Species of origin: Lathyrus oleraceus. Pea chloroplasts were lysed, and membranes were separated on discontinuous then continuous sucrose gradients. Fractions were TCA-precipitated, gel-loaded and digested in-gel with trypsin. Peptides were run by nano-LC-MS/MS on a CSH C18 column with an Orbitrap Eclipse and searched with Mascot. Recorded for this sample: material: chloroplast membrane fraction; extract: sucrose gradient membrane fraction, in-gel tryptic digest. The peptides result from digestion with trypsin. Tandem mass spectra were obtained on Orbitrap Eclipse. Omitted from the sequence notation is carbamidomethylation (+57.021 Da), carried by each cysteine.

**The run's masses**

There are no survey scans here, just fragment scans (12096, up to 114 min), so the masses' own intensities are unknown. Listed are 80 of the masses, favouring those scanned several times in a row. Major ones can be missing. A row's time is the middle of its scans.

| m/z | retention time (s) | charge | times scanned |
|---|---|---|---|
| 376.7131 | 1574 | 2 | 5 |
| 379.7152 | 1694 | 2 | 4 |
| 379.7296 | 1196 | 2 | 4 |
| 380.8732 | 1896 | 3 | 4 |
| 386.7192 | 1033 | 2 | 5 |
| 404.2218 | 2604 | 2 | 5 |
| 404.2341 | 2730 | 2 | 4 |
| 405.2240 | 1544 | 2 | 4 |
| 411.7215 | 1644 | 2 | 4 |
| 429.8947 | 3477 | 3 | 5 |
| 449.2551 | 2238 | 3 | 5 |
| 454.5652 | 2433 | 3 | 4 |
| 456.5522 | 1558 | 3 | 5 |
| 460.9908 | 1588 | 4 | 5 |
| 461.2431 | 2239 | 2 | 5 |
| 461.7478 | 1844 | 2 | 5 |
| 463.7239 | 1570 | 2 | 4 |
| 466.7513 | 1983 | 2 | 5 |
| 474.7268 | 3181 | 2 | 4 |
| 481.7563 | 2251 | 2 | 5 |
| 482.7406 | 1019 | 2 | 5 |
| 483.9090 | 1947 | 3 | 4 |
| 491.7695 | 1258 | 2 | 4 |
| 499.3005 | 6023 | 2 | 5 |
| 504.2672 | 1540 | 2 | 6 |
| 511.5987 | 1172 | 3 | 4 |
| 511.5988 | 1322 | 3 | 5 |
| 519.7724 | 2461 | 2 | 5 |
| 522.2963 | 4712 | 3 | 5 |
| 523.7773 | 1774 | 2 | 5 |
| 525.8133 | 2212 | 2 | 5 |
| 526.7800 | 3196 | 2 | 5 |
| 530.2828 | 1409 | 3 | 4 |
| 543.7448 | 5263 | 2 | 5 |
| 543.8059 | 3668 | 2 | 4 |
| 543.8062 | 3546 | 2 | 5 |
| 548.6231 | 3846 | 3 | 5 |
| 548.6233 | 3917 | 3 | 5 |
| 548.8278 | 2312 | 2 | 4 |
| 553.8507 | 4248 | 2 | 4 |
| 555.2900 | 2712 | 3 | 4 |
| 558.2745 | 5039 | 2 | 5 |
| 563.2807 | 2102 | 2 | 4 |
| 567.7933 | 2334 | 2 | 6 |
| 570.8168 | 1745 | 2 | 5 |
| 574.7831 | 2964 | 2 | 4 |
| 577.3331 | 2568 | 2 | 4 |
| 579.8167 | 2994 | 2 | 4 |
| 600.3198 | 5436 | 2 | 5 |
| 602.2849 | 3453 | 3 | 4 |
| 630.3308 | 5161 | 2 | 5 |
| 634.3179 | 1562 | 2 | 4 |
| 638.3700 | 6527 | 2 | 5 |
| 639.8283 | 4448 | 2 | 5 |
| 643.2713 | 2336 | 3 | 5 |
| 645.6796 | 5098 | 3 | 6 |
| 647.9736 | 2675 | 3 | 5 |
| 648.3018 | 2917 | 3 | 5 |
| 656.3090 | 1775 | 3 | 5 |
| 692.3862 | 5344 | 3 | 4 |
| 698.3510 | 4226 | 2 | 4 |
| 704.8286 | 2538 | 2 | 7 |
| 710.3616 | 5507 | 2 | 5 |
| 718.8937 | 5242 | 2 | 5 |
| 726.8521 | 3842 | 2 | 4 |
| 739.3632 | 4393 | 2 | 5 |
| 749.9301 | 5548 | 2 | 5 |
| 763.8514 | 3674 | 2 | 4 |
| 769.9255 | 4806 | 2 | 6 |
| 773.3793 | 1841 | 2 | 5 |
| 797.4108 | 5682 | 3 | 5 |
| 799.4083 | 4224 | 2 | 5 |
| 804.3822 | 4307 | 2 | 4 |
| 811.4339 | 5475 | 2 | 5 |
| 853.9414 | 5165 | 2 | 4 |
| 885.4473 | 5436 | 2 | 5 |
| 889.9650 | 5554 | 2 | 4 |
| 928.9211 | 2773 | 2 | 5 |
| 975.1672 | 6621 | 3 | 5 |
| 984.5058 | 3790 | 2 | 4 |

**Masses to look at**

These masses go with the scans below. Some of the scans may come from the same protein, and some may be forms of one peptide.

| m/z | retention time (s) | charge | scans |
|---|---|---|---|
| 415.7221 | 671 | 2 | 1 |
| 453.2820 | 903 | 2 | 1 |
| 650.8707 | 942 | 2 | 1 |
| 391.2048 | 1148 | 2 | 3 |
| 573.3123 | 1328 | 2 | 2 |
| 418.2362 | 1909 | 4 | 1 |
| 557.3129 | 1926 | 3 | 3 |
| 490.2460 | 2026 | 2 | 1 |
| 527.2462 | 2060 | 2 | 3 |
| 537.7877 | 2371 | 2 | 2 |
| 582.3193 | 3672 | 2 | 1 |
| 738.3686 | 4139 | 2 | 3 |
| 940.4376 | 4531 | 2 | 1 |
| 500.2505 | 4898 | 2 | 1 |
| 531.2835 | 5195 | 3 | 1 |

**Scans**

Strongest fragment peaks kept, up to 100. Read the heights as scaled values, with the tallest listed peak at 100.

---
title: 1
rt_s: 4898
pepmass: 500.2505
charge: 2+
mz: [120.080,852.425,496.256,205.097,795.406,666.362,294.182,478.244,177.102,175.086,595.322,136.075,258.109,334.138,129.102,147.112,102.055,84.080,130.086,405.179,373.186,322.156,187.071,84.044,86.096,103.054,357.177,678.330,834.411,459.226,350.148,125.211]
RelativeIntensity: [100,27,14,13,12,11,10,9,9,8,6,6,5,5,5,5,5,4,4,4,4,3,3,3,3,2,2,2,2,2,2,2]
Interpretation: unknown

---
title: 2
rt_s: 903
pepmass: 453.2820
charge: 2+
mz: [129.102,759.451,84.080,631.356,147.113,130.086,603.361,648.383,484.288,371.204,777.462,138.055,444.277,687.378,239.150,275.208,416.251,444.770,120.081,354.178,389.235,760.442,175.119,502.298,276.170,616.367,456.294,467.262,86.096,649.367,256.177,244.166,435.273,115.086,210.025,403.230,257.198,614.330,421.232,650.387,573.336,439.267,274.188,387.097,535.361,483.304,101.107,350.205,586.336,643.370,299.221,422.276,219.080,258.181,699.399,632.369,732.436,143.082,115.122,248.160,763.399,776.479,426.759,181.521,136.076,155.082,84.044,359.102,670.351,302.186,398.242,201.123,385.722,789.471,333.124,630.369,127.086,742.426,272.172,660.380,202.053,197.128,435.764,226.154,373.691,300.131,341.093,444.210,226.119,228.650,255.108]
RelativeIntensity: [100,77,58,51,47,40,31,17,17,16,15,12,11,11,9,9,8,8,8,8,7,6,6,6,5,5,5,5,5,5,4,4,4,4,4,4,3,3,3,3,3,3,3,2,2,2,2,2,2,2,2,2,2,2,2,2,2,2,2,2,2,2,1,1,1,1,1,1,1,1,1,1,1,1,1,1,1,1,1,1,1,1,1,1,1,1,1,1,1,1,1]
Interpretation: VRDLFKK
Probability correct: 0.99
Source protein: ATP-dependent zinc metalloprotease FTSH 2 (KIW84_072256, A0A9D4ZU44)
Fragment matches: 147.113 -> y(1) +K, 275.208 -> y(2) +K, 422.276 -> y(3) +F, 535.361 -> y(4) +L, 650.387 -> y(5) +D, 256.177 -> b(2) +VR, 371.204 -> b(3) +D, 484.288 -> b(4) +L, 631.356 -> b(5) +F, 759.451 -> b(6) +K, 129.102 -> y(1)-H2O, 130.086 -> y(1)-NH3, 257.198 -> y(2)-H2O, 258.181 -> y(2)-NH3, 239.150 -> b(2)-NH3, 354.178 -> b(3)-NH3, 467.262 -> b(4)-NH3, 614.330 -> b(5)-NH3, 742.426 -> b(6)-NH3, 456.294 -> a(4), 603.361 -> a(5), 444.277 -> prec-H2O++, 444.770 -> prec-NH3++, 276.170 -> internal FK, 84.080 -> K-NH3 immonium, 86.096 -> L/I immonium, 101.107 -> K immonium, 120.081 -> F immonium

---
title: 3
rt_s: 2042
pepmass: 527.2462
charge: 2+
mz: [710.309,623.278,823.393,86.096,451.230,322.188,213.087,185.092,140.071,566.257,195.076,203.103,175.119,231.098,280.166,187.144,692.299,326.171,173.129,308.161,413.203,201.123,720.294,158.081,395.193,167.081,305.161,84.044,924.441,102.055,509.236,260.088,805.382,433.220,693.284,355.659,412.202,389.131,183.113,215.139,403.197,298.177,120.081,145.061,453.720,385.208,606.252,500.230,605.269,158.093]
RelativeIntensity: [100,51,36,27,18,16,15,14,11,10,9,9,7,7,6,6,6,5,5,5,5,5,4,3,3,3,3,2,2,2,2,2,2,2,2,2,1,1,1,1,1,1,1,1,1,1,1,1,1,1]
Interpretation: ETLSGDEFR
Probability correct: 0.99
Source protein: ATP-dependent zinc metalloprotease FTSH 2 (KIW84_072256, A0A9D4ZU44)
Fragment matches: 175.119 -> y(1) +R, 322.188 -> y(2) +F, 451.230 -> y(3) +E, 566.257 -> y(4) +D, 623.278 -> y(5) +G, 710.309 -> y(6) +S, 355.659 -> y(6)++, 823.393 -> y(7) +L, 412.202 -> y(7)++, 924.441 -> y(8) +T, 231.098 -> b(2) +ET, 158.093 -> y(1)-NH3, 305.161 -> y(2)-NH3, 433.220 -> y(3)-H2O, 605.269 -> y(5)-H2O, 606.252 -> y(5)-NH3, 692.299 -> y(6)-H2O, 693.284 -> y(6)-NH3, 805.382 -> y(7)-H2O, 403.197 -> y(7)-H2O++, 453.720 -> y(8)-H2O++, 213.087 -> b(2)-H2O, 326.171 -> b(3)-H2O, 413.203 -> b(4)-H2O, 102.055 -> a(1), 203.103 -> a(2), 145.061 -> internal SG, 173.129 -> internal LS-CO, 183.113 -> internal LS-H2O, 187.144 -> internal TL-CO, 201.123 -> internal LS, 215.139 -> internal TL, 260.088 -> internal SGD, 389.131 -> internal SGDE, 84.044 -> E-H2O immonium, 86.096 -> L/I immonium, 120.081 -> F immonium

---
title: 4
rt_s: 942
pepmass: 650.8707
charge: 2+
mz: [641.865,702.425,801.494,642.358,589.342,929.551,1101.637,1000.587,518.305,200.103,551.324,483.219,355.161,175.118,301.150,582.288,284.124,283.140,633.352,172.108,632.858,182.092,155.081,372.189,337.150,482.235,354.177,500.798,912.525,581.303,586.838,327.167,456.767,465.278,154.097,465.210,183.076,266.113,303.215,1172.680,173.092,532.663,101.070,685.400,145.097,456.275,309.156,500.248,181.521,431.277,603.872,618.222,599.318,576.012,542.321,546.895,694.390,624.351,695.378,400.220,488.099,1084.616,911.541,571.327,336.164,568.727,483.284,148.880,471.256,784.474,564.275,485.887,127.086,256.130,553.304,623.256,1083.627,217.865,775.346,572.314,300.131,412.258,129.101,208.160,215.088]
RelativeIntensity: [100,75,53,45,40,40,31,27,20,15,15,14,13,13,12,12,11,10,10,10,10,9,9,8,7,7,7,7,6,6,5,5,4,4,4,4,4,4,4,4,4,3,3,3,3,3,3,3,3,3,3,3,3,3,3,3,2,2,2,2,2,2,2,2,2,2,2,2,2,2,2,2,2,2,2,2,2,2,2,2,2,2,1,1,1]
Interpretation: QATAQVLASQKR
Probability correct: 0.99
Source protein: Membrane-associated protein VIPP1, chloroplastic (VIPP1, Q03943)
Fragment matches: 175.118 -> y(1) +R, 303.215 -> y(2) +K, 431.277 -> y(3) +Q, 518.305 -> y(4) +S, 589.342 -> y(5) +A, 702.425 -> y(6) +L, 801.494 -> y(7) +V, 929.551 -> y(8) +Q, 465.278 -> y(8)++, 1000.587 -> y(9) +A, 500.798 -> y(9)++, 1101.637 -> y(10) +T, 551.324 -> y(10)++, 1172.680 -> y(11) +A, 586.838 -> y(11)++, 200.103 -> b(2) +QA, 301.150 -> b(3) +T, 372.189 -> b(4) +A, 500.248 -> b(5) +Q, 599.318 -> b(6) +V, 571.327 -> y(5)-H2O, 572.314 -> y(5)-NH3, 685.400 -> y(6)-NH3, 784.474 -> y(7)-NH3, 911.541 -> y(8)-H2O, 912.525 -> y(8)-NH3, 456.275 -> y(8)-H2O++, 456.767 -> y(8)-NH3++, 1083.627 -> y(10)-H2O, 1084.616 -> y(10)-NH3, 542.321 -> y(10)-H2O++, 182.092 -> b(2)-H2O, 183.076 -> b(2)-NH3, 283.140 -> b(3)-H2O, 284.124 -> b(3)-NH3, 354.177 -> b(4)-H2O, 355.161 -> b(4)-NH3, 482.235 -> b(5)-H2O, 483.219 -> b(5)-NH3, 581.303 -> b(6)-H2O, 582.288 -> b(6)-NH3, 694.390 -> b(7)-H2O, 695.378 -> b(7)-NH3, 101.070 -> a(1), 172.108 -> a(2), 641.865 -> prec-H2O++, 642.358 -> prec-NH3++, 145.097 -> internal AT-CO, 155.081 -> internal AT-H2O, 173.092 -> internal AT, 400.220 -> internal TAQV, 412.258 -> internal AQVL

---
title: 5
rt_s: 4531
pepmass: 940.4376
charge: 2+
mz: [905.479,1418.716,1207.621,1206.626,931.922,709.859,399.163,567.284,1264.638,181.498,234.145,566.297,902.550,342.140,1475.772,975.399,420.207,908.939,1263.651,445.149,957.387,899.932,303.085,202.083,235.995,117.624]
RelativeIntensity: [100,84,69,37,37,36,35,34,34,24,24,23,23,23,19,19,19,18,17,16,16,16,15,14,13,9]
Interpretation: SGGM[+15.9949]GGPGGPGFPLQFGQ[+0.9840]SK
Probability correct: 0.80
Also possible: SGGM[+15.9949]GGPGGPGFPLQ[+0.9840]FGQSK - 0.05
The peaks do not settle the modification site.
Source protein: ATP-dependent zinc metalloprotease FTSH 2 (KIW84_072256, A0A9D4ZU44)
Fragment matches for the leading candidate: 234.145 -> y(2) +SK, 420.207 -> y(4) +GQ[+0.9840], 567.284 -> y(5) +F, 905.479 -> y(8) +PLQ, 1206.626 -> y(11) +PGF, 1263.651 -> y(12) +G, 202.083 -> b(3) +SGG, 975.399 -> b(12), 342.140 -> b(5)-CH4SO, 399.163 -> b(6)-CH4SO, 445.149 -> b(6)-H2O, 957.387 -> b(12)-H2O, 931.922 -> prec-NH3++

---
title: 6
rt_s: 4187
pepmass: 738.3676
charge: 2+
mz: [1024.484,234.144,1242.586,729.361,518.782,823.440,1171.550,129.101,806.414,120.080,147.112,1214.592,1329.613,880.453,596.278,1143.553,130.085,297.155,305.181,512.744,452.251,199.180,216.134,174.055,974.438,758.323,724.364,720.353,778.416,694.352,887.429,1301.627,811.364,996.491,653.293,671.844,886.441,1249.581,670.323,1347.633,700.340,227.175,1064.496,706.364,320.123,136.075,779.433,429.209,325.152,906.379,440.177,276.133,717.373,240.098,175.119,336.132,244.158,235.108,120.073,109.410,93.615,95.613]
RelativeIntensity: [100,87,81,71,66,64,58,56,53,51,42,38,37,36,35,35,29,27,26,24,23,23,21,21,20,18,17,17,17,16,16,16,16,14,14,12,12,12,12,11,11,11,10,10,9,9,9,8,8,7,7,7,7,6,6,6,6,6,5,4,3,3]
Interpretation: unidentified

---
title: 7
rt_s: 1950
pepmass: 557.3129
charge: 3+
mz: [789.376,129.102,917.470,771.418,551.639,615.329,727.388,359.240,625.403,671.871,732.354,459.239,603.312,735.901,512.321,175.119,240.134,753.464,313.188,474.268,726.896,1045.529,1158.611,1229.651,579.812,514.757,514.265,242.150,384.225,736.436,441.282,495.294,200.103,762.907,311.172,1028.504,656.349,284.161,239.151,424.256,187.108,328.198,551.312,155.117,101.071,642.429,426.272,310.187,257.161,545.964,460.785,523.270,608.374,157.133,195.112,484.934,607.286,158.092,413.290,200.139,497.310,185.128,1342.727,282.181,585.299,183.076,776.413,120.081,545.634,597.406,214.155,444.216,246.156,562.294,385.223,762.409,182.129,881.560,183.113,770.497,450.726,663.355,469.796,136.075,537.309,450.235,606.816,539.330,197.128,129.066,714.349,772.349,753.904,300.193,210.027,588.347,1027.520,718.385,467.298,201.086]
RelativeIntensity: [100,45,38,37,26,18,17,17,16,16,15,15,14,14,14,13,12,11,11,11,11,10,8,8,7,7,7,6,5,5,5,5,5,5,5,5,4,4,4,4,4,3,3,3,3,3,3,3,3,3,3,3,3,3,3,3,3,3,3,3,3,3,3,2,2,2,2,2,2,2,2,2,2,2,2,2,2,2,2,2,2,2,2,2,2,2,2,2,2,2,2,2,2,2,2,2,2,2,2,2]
Interpretation: KAQLALQKGEEDLAR
Probability correct: 0.99
Source protein: Membrane-associated protein VIPP1, chloroplastic (VIPP1, Q03943)
Fragment matches: 175.119 -> y(1) +R, 246.156 -> y(2) +A, 359.240 -> y(3) +L, 474.268 -> y(4) +D, 603.312 -> y(5) +E, 732.354 -> y(6) +E, 789.376 -> y(7) +G, 917.470 -> y(8) +K, 459.239 -> y(8)++, 1045.529 -> y(9) +Q, 523.270 -> y(9)++, 1158.611 -> y(10) +L, 579.812 -> y(10)++, 1229.651 -> y(11) +A, 615.329 -> y(11)++, 1342.727 -> y(12) +L, 671.871 -> y(12)++, 735.901 -> y(13)++ +Q, 771.418 -> y(14)++ +A, 200.139 -> b(2) +KA, 328.198 -> b(3) +Q, 441.282 -> b(4) +L, 512.321 -> b(5) +A, 625.403 -> b(6) +L, 753.464 -> b(7) +Q, 881.560 -> b(8) +K, 469.796 -> b(9)++ +G, 656.349 -> b(12)++ +EED, 158.092 -> y(1)-NH3, 585.299 -> y(5)-H2O, 714.349 -> y(6)-H2O, 772.349 -> y(7)-NH3, 450.235 -> y(8)-H2O++, 450.726 -> y(8)-NH3++, 1027.520 -> y(9)-H2O, 1028.504 -> y(9)-NH3, 514.265 -> y(9)-H2O++, 514.757 -> y(9)-NH3++, 606.816 -> y(11)-NH3++, 663.355 -> y(12)-NH3++, 726.896 -> y(13)-H2O++, 727.388 -> y(13)-NH3++, 762.409 -> y(14)-H2O++, 762.907 -> y(14)-NH3++, 182.129 -> b(2)-H2O, 183.113 -> b(2)-NH3, 310.187 -> b(3)-H2O, 311.172 -> b(3)-NH3, 424.256 -> b(4)-NH3, 495.294 -> b(5)-NH3, 608.374 -> b(6)-NH3, 736.436 -> b(7)-NH3, 460.785 -> b(9)-H2O++, 413.290 -> a(4), 597.406 -> a(6), 551.312 -> prec-H2O+++, 551.639 -> prec-NH3+++, 157.133 -> internal LA-CO, 185.128 -> internal LA, 200.103 -> internal AQ, 214.155 -> internal QL-CO, 242.150 -> internal QL, 257.161 -> internal QK, 313.188 -> internal AQL, 384.225 -> internal AQLA, 426.272 -> internal QLAL, 101.071 -> Q immonium

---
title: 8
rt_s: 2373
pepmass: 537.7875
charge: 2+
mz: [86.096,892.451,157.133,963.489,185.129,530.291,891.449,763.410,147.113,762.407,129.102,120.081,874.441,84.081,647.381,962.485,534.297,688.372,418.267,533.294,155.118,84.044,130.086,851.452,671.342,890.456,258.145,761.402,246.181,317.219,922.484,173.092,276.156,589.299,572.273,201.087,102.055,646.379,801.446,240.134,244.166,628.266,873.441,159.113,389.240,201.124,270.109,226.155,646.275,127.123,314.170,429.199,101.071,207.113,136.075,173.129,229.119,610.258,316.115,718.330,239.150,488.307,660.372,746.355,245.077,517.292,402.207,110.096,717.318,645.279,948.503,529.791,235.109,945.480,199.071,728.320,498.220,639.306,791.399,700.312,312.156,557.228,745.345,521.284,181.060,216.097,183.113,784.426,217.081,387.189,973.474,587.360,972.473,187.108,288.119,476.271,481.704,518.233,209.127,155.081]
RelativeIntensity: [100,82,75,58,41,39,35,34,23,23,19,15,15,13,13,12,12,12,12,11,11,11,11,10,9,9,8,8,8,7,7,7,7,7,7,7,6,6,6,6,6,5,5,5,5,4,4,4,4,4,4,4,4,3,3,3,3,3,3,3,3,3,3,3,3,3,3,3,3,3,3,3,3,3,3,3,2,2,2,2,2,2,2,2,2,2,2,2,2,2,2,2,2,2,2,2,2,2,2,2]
Interpretation: LAEDIDTAVK
Probability correct: 0.99
Source protein: ATP-dependent zinc metalloprotease FTSH 2 (KIW84_072256, A0A9D4ZU44)
Fragment matches: 147.113 -> y(1) +K, 246.181 -> y(2) +V, 317.219 -> y(3) +A, 418.267 -> y(4) +T, 533.294 -> y(5) +D, 646.379 -> y(6) +I, 761.402 -> y(7) +D, 890.456 -> y(8) +E, 185.129 -> b(2) +LA, 314.170 -> b(3) +E, 429.199 -> b(4) +D, 129.102 -> y(1)-H2O, 130.086 -> y(1)-NH3, 258.145 -> y(5)-H2O++, 639.306 -> b(6)-H2O, 157.133 -> a(2), 270.109 -> internal DTA-H2O, 288.119 -> internal DTA, 316.115 -> internal AED, 387.189 -> internal DTAV, 84.044 -> E-H2O immonium, 84.081 -> K-NH3 immonium, 86.096 -> L/I immonium, 102.055 -> E immonium

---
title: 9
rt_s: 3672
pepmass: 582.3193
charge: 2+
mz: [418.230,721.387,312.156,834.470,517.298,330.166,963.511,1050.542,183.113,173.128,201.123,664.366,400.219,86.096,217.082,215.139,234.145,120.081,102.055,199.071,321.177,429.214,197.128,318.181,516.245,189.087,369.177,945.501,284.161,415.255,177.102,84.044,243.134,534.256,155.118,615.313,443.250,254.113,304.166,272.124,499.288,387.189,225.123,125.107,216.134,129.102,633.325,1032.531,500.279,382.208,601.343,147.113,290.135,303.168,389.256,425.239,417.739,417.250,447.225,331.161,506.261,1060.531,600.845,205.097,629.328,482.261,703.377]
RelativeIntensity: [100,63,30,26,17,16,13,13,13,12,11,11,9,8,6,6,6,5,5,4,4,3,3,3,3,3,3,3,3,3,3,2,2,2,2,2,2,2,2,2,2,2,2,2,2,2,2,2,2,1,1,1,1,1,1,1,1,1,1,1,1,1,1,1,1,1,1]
Interpretation: LSELGFVPSSK
Probability correct: 0.99
Source protein: L-ascorbate peroxidase (KIW84_073920, A0A9D4ZZP7)
Fragment matches: 147.113 -> y(1) +K, 234.145 -> y(2) +S, 321.177 -> y(3) +S, 418.230 -> y(4) +P, 517.298 -> y(5) +V, 664.366 -> y(6) +F, 721.387 -> y(7) +G, 834.470 -> y(8) +L, 417.739 -> y(8)++, 963.511 -> y(9) +E, 482.261 -> y(9)++, 1050.542 -> y(10) +S, 201.123 -> b(2) +LS, 330.166 -> b(3) +E, 443.250 -> b(4) +L, 129.102 -> y(1)-H2O, 216.134 -> y(2)-H2O, 303.168 -> y(3)-H2O, 400.219 -> y(4)-H2O, 499.288 -> y(5)-H2O, 703.377 -> y(7)-H2O, 945.501 -> y(9)-H2O, 1032.531 -> y(10)-H2O, 183.113 -> b(2)-H2O, 312.156 -> b(3)-H2O, 425.239 -> b(4)-H2O, 629.328 -> b(6)-H2O, 173.128 -> a(2), 415.255 -> a(4), 177.102 -> internal GF-CO, 189.087 -> internal SE-CO, 197.128 -> internal VP, 199.071 -> internal SE-H2O, 205.097 -> internal GF, 215.139 -> internal EL-CO, 217.082 -> internal SE, 225.123 -> internal EL-H2O, 243.134 -> internal EL, 254.113 -> internal PSS-H2O, 272.124 -> internal PSS, 284.161 -> internal VPS, 304.166 -> internal GFV, 318.181 -> internal LGF, 387.189 -> internal SELG, 417.250 -> internal LGFV, 447.225 -> internal ELGF, 84.044 -> E-H2O immonium, 86.096 -> L/I immonium, 102.055 -> E immonium, 120.081 -> F immonium

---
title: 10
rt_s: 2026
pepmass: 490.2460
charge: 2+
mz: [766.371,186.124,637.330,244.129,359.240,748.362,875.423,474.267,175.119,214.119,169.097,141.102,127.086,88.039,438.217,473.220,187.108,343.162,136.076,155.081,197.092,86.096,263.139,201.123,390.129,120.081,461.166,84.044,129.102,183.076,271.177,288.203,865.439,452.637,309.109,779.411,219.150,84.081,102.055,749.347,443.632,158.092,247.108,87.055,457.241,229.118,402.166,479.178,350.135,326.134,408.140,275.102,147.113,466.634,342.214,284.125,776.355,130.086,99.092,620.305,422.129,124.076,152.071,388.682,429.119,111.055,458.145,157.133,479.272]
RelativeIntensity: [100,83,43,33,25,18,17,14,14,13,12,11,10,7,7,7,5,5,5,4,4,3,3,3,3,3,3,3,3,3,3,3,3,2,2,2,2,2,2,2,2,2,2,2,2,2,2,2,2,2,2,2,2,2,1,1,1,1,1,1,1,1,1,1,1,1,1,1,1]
Interpretation: NVEYDALR
Probability correct: 0.99
Source protein: ATP synthase subunit gamma, mitochondrial (KIW84_040333, A0A9D4X9X4)
Fragment matches: 175.119 -> y(1) +R, 288.203 -> y(2) +L, 359.240 -> y(3) +A, 474.267 -> y(4) +D, 637.330 -> y(5) +Y, 766.371 -> y(6) +E, 865.439 -> y(7) +V, 214.119 -> b(2) +NV, 343.162 -> b(3) +E, 158.092 -> y(1)-NH3, 271.177 -> y(2)-NH3, 342.214 -> y(3)-NH3, 457.241 -> y(4)-NH3, 620.305 -> y(5)-NH3, 748.362 -> y(6)-H2O, 749.347 -> y(6)-NH3, 197.092 -> b(2)-NH3, 326.134 -> b(3)-NH3, 87.055 -> a(1), 186.124 -> a(2), 201.123 -> internal VE-CO, 229.118 -> internal VE, 350.135 -> internal YDA, 390.129 -> internal EYD-H2O, 408.140 -> internal EYD, 479.178 -> internal EYDA, 84.044 -> E-H2O immonium, 86.096 -> L/I immonium, 88.039 -> D immonium, 102.055 -> E immonium, 136.076 -> Y immonium

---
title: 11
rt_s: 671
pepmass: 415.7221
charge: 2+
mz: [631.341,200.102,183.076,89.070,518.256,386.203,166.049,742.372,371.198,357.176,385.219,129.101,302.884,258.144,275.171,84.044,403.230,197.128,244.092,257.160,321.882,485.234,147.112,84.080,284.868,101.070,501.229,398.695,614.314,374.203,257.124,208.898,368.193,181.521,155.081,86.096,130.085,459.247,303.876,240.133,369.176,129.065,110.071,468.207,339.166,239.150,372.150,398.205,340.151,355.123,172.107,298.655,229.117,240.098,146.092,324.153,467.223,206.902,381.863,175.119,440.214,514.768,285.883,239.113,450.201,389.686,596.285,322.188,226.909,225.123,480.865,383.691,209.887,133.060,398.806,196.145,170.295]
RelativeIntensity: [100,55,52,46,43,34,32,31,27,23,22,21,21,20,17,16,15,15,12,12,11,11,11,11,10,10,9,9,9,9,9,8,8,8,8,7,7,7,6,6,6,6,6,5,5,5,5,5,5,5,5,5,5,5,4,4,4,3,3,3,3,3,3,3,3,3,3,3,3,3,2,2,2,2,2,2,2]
Interpretation: AQLDQQK
Probability correct: 0.95
Source protein: Membrane-associated protein VIPP1, chloroplastic (VIPP1, Q03943)
Fragment matches: 147.112 -> y(1) +K, 275.171 -> y(2) +Q, 403.230 -> y(3) +Q, 518.256 -> y(4) +D, 631.341 -> y(5) +L, 200.102 -> b(2) +AQ, 129.101 -> y(1)-H2O, 130.085 -> y(1)-NH3, 257.160 -> y(2)-H2O, 258.144 -> y(2)-NH3, 385.219 -> y(3)-H2O, 386.203 -> y(3)-NH3, 501.229 -> y(4)-NH3, 614.314 -> y(5)-NH3, 742.372 -> y(6)-NH3, 371.198 -> y(6)-H2O++, 183.076 -> b(2)-NH3, 172.107 -> a(2), 229.117 -> internal LD, 244.092 -> internal DQ, 257.124 -> internal QQ, 357.176 -> internal QLD, 372.150 -> internal DQQ, 485.234 -> internal QLDQ, 84.044 -> Q-NH3 immonium, 84.080 -> K-NH3 immonium, 86.096 -> L/I immonium, 101.070 -> Q immonium

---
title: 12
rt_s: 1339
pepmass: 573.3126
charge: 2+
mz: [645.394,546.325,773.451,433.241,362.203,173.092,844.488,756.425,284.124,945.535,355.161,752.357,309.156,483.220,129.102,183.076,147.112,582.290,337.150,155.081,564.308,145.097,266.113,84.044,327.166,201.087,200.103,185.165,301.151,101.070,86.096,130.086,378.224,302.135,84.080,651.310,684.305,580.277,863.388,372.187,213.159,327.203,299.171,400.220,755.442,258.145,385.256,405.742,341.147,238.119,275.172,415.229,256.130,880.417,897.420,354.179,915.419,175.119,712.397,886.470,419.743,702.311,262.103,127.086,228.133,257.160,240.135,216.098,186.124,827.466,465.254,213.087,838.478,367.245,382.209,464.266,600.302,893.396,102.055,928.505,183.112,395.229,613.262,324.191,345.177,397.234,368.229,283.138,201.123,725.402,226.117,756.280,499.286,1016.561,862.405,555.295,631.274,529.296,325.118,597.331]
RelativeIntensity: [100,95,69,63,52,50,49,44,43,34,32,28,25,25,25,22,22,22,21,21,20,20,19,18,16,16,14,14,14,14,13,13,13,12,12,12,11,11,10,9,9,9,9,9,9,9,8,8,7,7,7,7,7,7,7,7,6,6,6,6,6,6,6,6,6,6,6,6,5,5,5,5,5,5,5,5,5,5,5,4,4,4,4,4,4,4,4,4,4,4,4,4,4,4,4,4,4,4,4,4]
Interpretation: Q[+0.9840]ATAQVLASQK
Probability correct: 0.99
Source protein: Membrane-associated protein VIPP1, chloroplastic (VIPP1, Q03943)
Fragment matches: 147.112 -> y(1) +K, 275.172 -> y(2) +Q, 362.203 -> y(3) +S, 433.241 -> y(4) +A, 546.325 -> y(5) +L, 645.394 -> y(6) +V, 773.451 -> y(7) +Q, 844.488 -> y(8) +A, 945.535 -> y(9) +T, 201.087 -> b(2) +Q[+0.9840]A, 302.135 -> b(3) +T, 600.302 -> b(6) +AQV, 129.102 -> y(1)-H2O, 130.086 -> y(1)-NH3, 257.160 -> y(2)-H2O, 258.145 -> y(2)-NH3, 345.177 -> y(3)-NH3, 415.229 -> y(4)-H2O, 529.296 -> y(5)-NH3, 755.442 -> y(7)-H2O, 756.425 -> y(7)-NH3, 378.224 -> y(7)-H2O++, 827.466 -> y(8)-NH3, 928.505 -> y(9)-NH3, 464.266 -> y(9)-H2O++, 183.076 -> b(2)-H2O, 284.124 -> b(3)-H2O, 355.161 -> b(4)-H2O, 483.220 -> b(5)-H2O, 582.290 -> b(6)-H2O, 102.055 -> a(1), 173.092 -> a(2), 564.308 -> prec-H2O++, 185.165 -> internal VL-CO, 200.103 -> internal AQ, 213.159 -> internal VL, 216.098 -> internal SQ, 228.133 -> internal QV, 283.138 -> internal TAQ-H2O, 299.171 -> internal AQV, 301.151 -> internal TAQ, 372.187 -> internal ATAQ, 400.220 -> internal TAQV, 84.044 -> Q-NH3 immonium, 84.080 -> K-NH3 immonium, 86.096 -> L/I immonium, 101.070 -> Q immonium

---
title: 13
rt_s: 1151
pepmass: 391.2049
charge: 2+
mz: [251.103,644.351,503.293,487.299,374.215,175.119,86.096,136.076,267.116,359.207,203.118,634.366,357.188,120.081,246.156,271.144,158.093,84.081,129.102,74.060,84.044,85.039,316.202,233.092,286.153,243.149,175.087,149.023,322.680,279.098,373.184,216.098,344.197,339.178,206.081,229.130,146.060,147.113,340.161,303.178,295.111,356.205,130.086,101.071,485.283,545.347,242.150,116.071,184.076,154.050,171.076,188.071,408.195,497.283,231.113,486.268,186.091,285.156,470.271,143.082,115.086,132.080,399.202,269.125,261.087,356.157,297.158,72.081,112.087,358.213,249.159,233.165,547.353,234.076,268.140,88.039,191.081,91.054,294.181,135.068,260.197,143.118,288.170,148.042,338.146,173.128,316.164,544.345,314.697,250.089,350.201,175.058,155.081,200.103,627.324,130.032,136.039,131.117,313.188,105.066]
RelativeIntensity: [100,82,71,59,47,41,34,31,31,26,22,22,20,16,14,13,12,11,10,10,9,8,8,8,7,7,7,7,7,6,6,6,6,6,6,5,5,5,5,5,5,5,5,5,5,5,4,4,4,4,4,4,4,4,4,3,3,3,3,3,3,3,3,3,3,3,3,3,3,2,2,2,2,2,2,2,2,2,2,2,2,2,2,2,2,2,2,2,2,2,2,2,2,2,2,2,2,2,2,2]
Interpretation: none found

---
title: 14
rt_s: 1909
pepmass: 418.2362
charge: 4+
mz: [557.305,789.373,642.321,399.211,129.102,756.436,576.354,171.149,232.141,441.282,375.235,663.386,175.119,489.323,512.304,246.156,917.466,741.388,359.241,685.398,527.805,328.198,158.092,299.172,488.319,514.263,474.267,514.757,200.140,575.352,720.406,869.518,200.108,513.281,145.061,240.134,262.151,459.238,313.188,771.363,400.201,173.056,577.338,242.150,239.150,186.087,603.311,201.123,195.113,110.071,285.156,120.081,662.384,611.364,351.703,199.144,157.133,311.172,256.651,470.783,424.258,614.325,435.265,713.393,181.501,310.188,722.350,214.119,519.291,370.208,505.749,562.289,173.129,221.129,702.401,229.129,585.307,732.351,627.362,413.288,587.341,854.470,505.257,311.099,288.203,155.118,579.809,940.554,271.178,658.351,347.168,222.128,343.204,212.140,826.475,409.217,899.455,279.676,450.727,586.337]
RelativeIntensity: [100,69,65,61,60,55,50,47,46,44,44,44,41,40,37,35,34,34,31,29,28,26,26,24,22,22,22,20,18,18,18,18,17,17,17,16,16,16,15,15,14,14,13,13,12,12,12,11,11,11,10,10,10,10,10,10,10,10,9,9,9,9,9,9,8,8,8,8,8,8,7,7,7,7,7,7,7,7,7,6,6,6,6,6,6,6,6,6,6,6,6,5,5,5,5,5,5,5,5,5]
Same neutral mass as scan 7, in a different charge state. The peaks in common include scan 7's y(3), y(4), y(5), y(6), y(7), y(8), y(8)++ and y(10)++.
Interpretation: KAQLALQKGEEDLAR
Probability correct: 0.99
Source protein: Membrane-associated protein VIPP1, chloroplastic (VIPP1, Q03943)
Fragment matches: 175.119 -> y(1) +R, 246.156 -> y(2) +A, 359.241 -> y(3) +L, 474.267 -> y(4) +D, 603.311 -> y(5) +E, 732.351 -> y(6) +E, 789.373 -> y(7) +G, 917.466 -> y(8) +K, 459.238 -> y(8)++, 579.809 -> y(10)++ +LQ, 200.140 -> b(2) +KA, 328.198 -> b(3) +Q, 441.282 -> b(4) +L, 158.092 -> y(1)-NH3, 229.129 -> y(2)-NH3, 771.363 -> y(7)-H2O, 899.455 -> y(8)-H2O, 450.727 -> y(8)-NH3++, 514.263 -> y(9)-H2O++, 514.757 -> y(9)-NH3++, 310.188 -> b(3)-H2O, 311.172 -> b(3)-NH3, 424.258 -> b(4)-NH3, 212.140 -> b(4)-H2O++, 413.288 -> a(4)
Probably mixed in: VVNALAKPIDGR (3+, m/z 418.25): 199.144 -> b(2), 232.141 -> y(2), 313.188 -> b(3), 347.168 -> y(3), 557.305 -> y(5), 685.398 -> y(6), 756.436 -> y(7), 869.518 -> y(8), 940.554 -> y(9)

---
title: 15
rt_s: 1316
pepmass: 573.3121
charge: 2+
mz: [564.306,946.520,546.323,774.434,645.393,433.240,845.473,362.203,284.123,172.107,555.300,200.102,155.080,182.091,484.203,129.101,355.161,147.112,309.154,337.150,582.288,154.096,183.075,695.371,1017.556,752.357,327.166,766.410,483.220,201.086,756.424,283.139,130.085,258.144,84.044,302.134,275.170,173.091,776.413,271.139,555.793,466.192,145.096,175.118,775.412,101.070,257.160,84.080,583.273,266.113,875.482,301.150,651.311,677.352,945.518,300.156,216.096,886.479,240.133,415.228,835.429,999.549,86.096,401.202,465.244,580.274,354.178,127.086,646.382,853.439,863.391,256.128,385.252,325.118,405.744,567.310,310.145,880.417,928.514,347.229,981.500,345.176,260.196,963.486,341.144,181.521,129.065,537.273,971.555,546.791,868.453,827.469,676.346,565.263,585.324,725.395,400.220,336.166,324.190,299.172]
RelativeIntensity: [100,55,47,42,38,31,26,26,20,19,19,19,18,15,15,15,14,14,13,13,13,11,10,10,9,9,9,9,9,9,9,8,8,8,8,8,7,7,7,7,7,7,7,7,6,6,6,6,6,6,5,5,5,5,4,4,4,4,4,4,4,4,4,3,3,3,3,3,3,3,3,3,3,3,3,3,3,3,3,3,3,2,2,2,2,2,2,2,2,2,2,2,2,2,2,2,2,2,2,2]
The same precursor as scan 12 and at about the same time. A modification may sit on another residue here, which would move the fragments between the two sites. The peaks in common include that scan's y(1), y(2), y(3), y(4), y(5) and y(6).
Interpretation: QATAQ[+0.9840]VLASQK
Probability correct: 0.99
Source protein: Membrane-associated protein VIPP1, chloroplastic (VIPP1, Q03943)
Fragment matches: 147.112 -> y(1) +K, 275.170 -> y(2) +Q, 362.203 -> y(3) +S, 433.240 -> y(4) +A, 546.323 -> y(5) +L, 645.393 -> y(6) +V, 774.434 -> y(7) +Q[+0.9840], 845.473 -> y(8) +A, 946.520 -> y(9) +T, 1017.556 -> y(10) +A, 200.102 -> b(2) +QA, 301.150 -> b(3) +T, 129.101 -> y(1)-H2O, 130.085 -> y(1)-NH3, 257.160 -> y(2)-H2O, 258.144 -> y(2)-NH3, 345.176 -> y(3)-NH3, 415.228 -> y(4)-H2O, 756.424 -> y(7)-H2O, 827.469 -> y(8)-H2O, 928.514 -> y(9)-H2O, 999.549 -> y(10)-H2O, 182.091 -> b(2)-H2O, 183.075 -> b(2)-NH3, 283.139 -> b(3)-H2O, 284.123 -> b(3)-NH3, 354.178 -> b(4)-H2O, 355.161 -> b(4)-NH3, 483.220 -> b(5)-H2O, 484.203 -> b(5)-NH3, 582.288 -> b(6)-H2O, 583.273 -> b(6)-NH3, 695.371 -> b(7)-H2O, 766.410 -> b(8)-H2O, 853.439 -> b(9)-H2O, 981.500 -> b(10)-H2O, 101.070 -> a(1), 172.107 -> a(2), 564.306 -> prec-H2O++, 145.096 -> internal AT-CO, 155.080 -> internal AT-H2O, 173.091 -> internal AT, 201.086 -> internal AQ[+0.9840], 216.096 -> internal SQ, 300.156 -> internal AQ[+0.9840]V, 302.134 -> internal TAQ[+0.9840], 400.220 -> internal LASQ, 401.202 -> internal TAQ[+0.9840]V, 84.044 -> Q-NH3 immonium, 84.080 -> K-NH3 immonium, 86.096 -> L/I immonium

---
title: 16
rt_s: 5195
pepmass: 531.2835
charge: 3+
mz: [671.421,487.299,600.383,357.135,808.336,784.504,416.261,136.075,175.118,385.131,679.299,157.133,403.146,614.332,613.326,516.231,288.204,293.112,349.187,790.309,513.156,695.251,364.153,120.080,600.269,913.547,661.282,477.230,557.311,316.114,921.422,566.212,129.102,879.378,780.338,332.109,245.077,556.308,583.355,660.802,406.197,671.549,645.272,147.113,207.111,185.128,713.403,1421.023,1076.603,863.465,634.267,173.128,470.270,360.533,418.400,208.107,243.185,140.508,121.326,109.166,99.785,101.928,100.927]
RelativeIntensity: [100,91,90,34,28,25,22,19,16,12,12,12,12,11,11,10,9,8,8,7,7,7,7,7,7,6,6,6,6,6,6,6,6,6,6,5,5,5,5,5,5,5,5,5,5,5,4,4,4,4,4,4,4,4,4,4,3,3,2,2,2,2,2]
Interpretation: LSDEAYEIALAQIR
Probability correct: 0.99
Source protein: ATP-dependent zinc metalloprotease FTSH 2 (KIW84_072256, A0A9D4ZU44)
Fragment matches: 175.118 -> y(1) +R, 288.204 -> y(2) +I, 416.261 -> y(3) +Q, 487.299 -> y(4) +A, 600.383 -> y(5) +L, 671.421 -> y(6) +A, 784.504 -> y(7) +I, 913.547 -> y(8) +E, 1076.603 -> y(9) +Y, 516.231 -> b(5), 679.299 -> b(6) +Y, 808.336 -> b(7) +E, 921.422 -> b(8) +I, 470.270 -> y(4)-NH3, 583.355 -> y(5)-NH3, 661.282 -> b(6)-H2O, 173.128 -> a(2), 780.338 -> a(7), 157.133 -> internal IA-CO, 185.128 -> internal IA, 245.077 -> internal DE, 293.112 -> internal YE, 316.114 -> internal DEA, 332.109 -> internal SDE, 364.153 -> internal EAY, 403.146 -> internal SDEA, 406.197 -> internal YEI, 136.075 -> Y immonium

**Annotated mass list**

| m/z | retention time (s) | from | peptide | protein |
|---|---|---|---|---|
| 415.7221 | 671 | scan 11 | AQLDQQK | VIPP1 |
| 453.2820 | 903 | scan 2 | VRDLFKK | ATP-dependent zinc metalloprotease FTSH 2 (A0A9D4ZU44) |
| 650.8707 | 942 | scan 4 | QATAQVLASQKR | VIPP1 |
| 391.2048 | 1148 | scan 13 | unlabelled | - |
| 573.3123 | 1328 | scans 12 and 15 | QATAQ[+0.9840]VLASQK | VIPP1 |
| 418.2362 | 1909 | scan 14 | KAQLALQKGEEDLAR | VIPP1 |
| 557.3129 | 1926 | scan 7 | KAQLALQKGEEDLAR | VIPP1 |
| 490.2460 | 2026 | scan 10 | NVEYDALR | ATP synthase subunit gamma, mitochondrial (A0A9D4X9X4) |
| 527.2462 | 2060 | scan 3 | ETLSGDEFR | ATP-dependent zinc metalloprotease FTSH 2 (A0A9D4ZU44) |
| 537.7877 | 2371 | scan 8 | LAEDIDTAVK | ATP-dependent zinc metalloprotease FTSH 2 (A0A9D4ZU44) |
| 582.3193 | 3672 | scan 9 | LSELGFVPSSK | L-ascorbate peroxidase (A0A9D4ZZP7) |
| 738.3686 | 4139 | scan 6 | unlabelled | - |
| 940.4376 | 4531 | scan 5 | SGGM[+15.9949]GGPGGPGFPLQFGQ[+0.9840]SK (site uncertain) | ATP-dependent zinc metalloprotease FTSH 2 (A0A9D4ZU44) |
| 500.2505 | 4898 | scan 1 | unlabelled | - |
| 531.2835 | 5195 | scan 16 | LSDEAYEIALAQIR | ATP-dependent zinc metalloprotease FTSH 2 (A0A9D4ZU44) |

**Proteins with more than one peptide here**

- Scans 2, 3, 5, 8 and 16: 5 peptides of ATP-dependent zinc metalloprotease FTSH 2 (KIW84_072256, A0A9D4ZU44). These scans cover residues 200-219, 314-320, 621-630, 632-645 and 662-670 of its 695 residues.
- Scans 4, 7, 11, 12, 14 and 15: 4 peptides of Membrane-associated protein VIPP1, chloroplastic (VIPP1, Q03943). These scans cover residues 105-116, 134-148 and 166-172 of its 323 residues.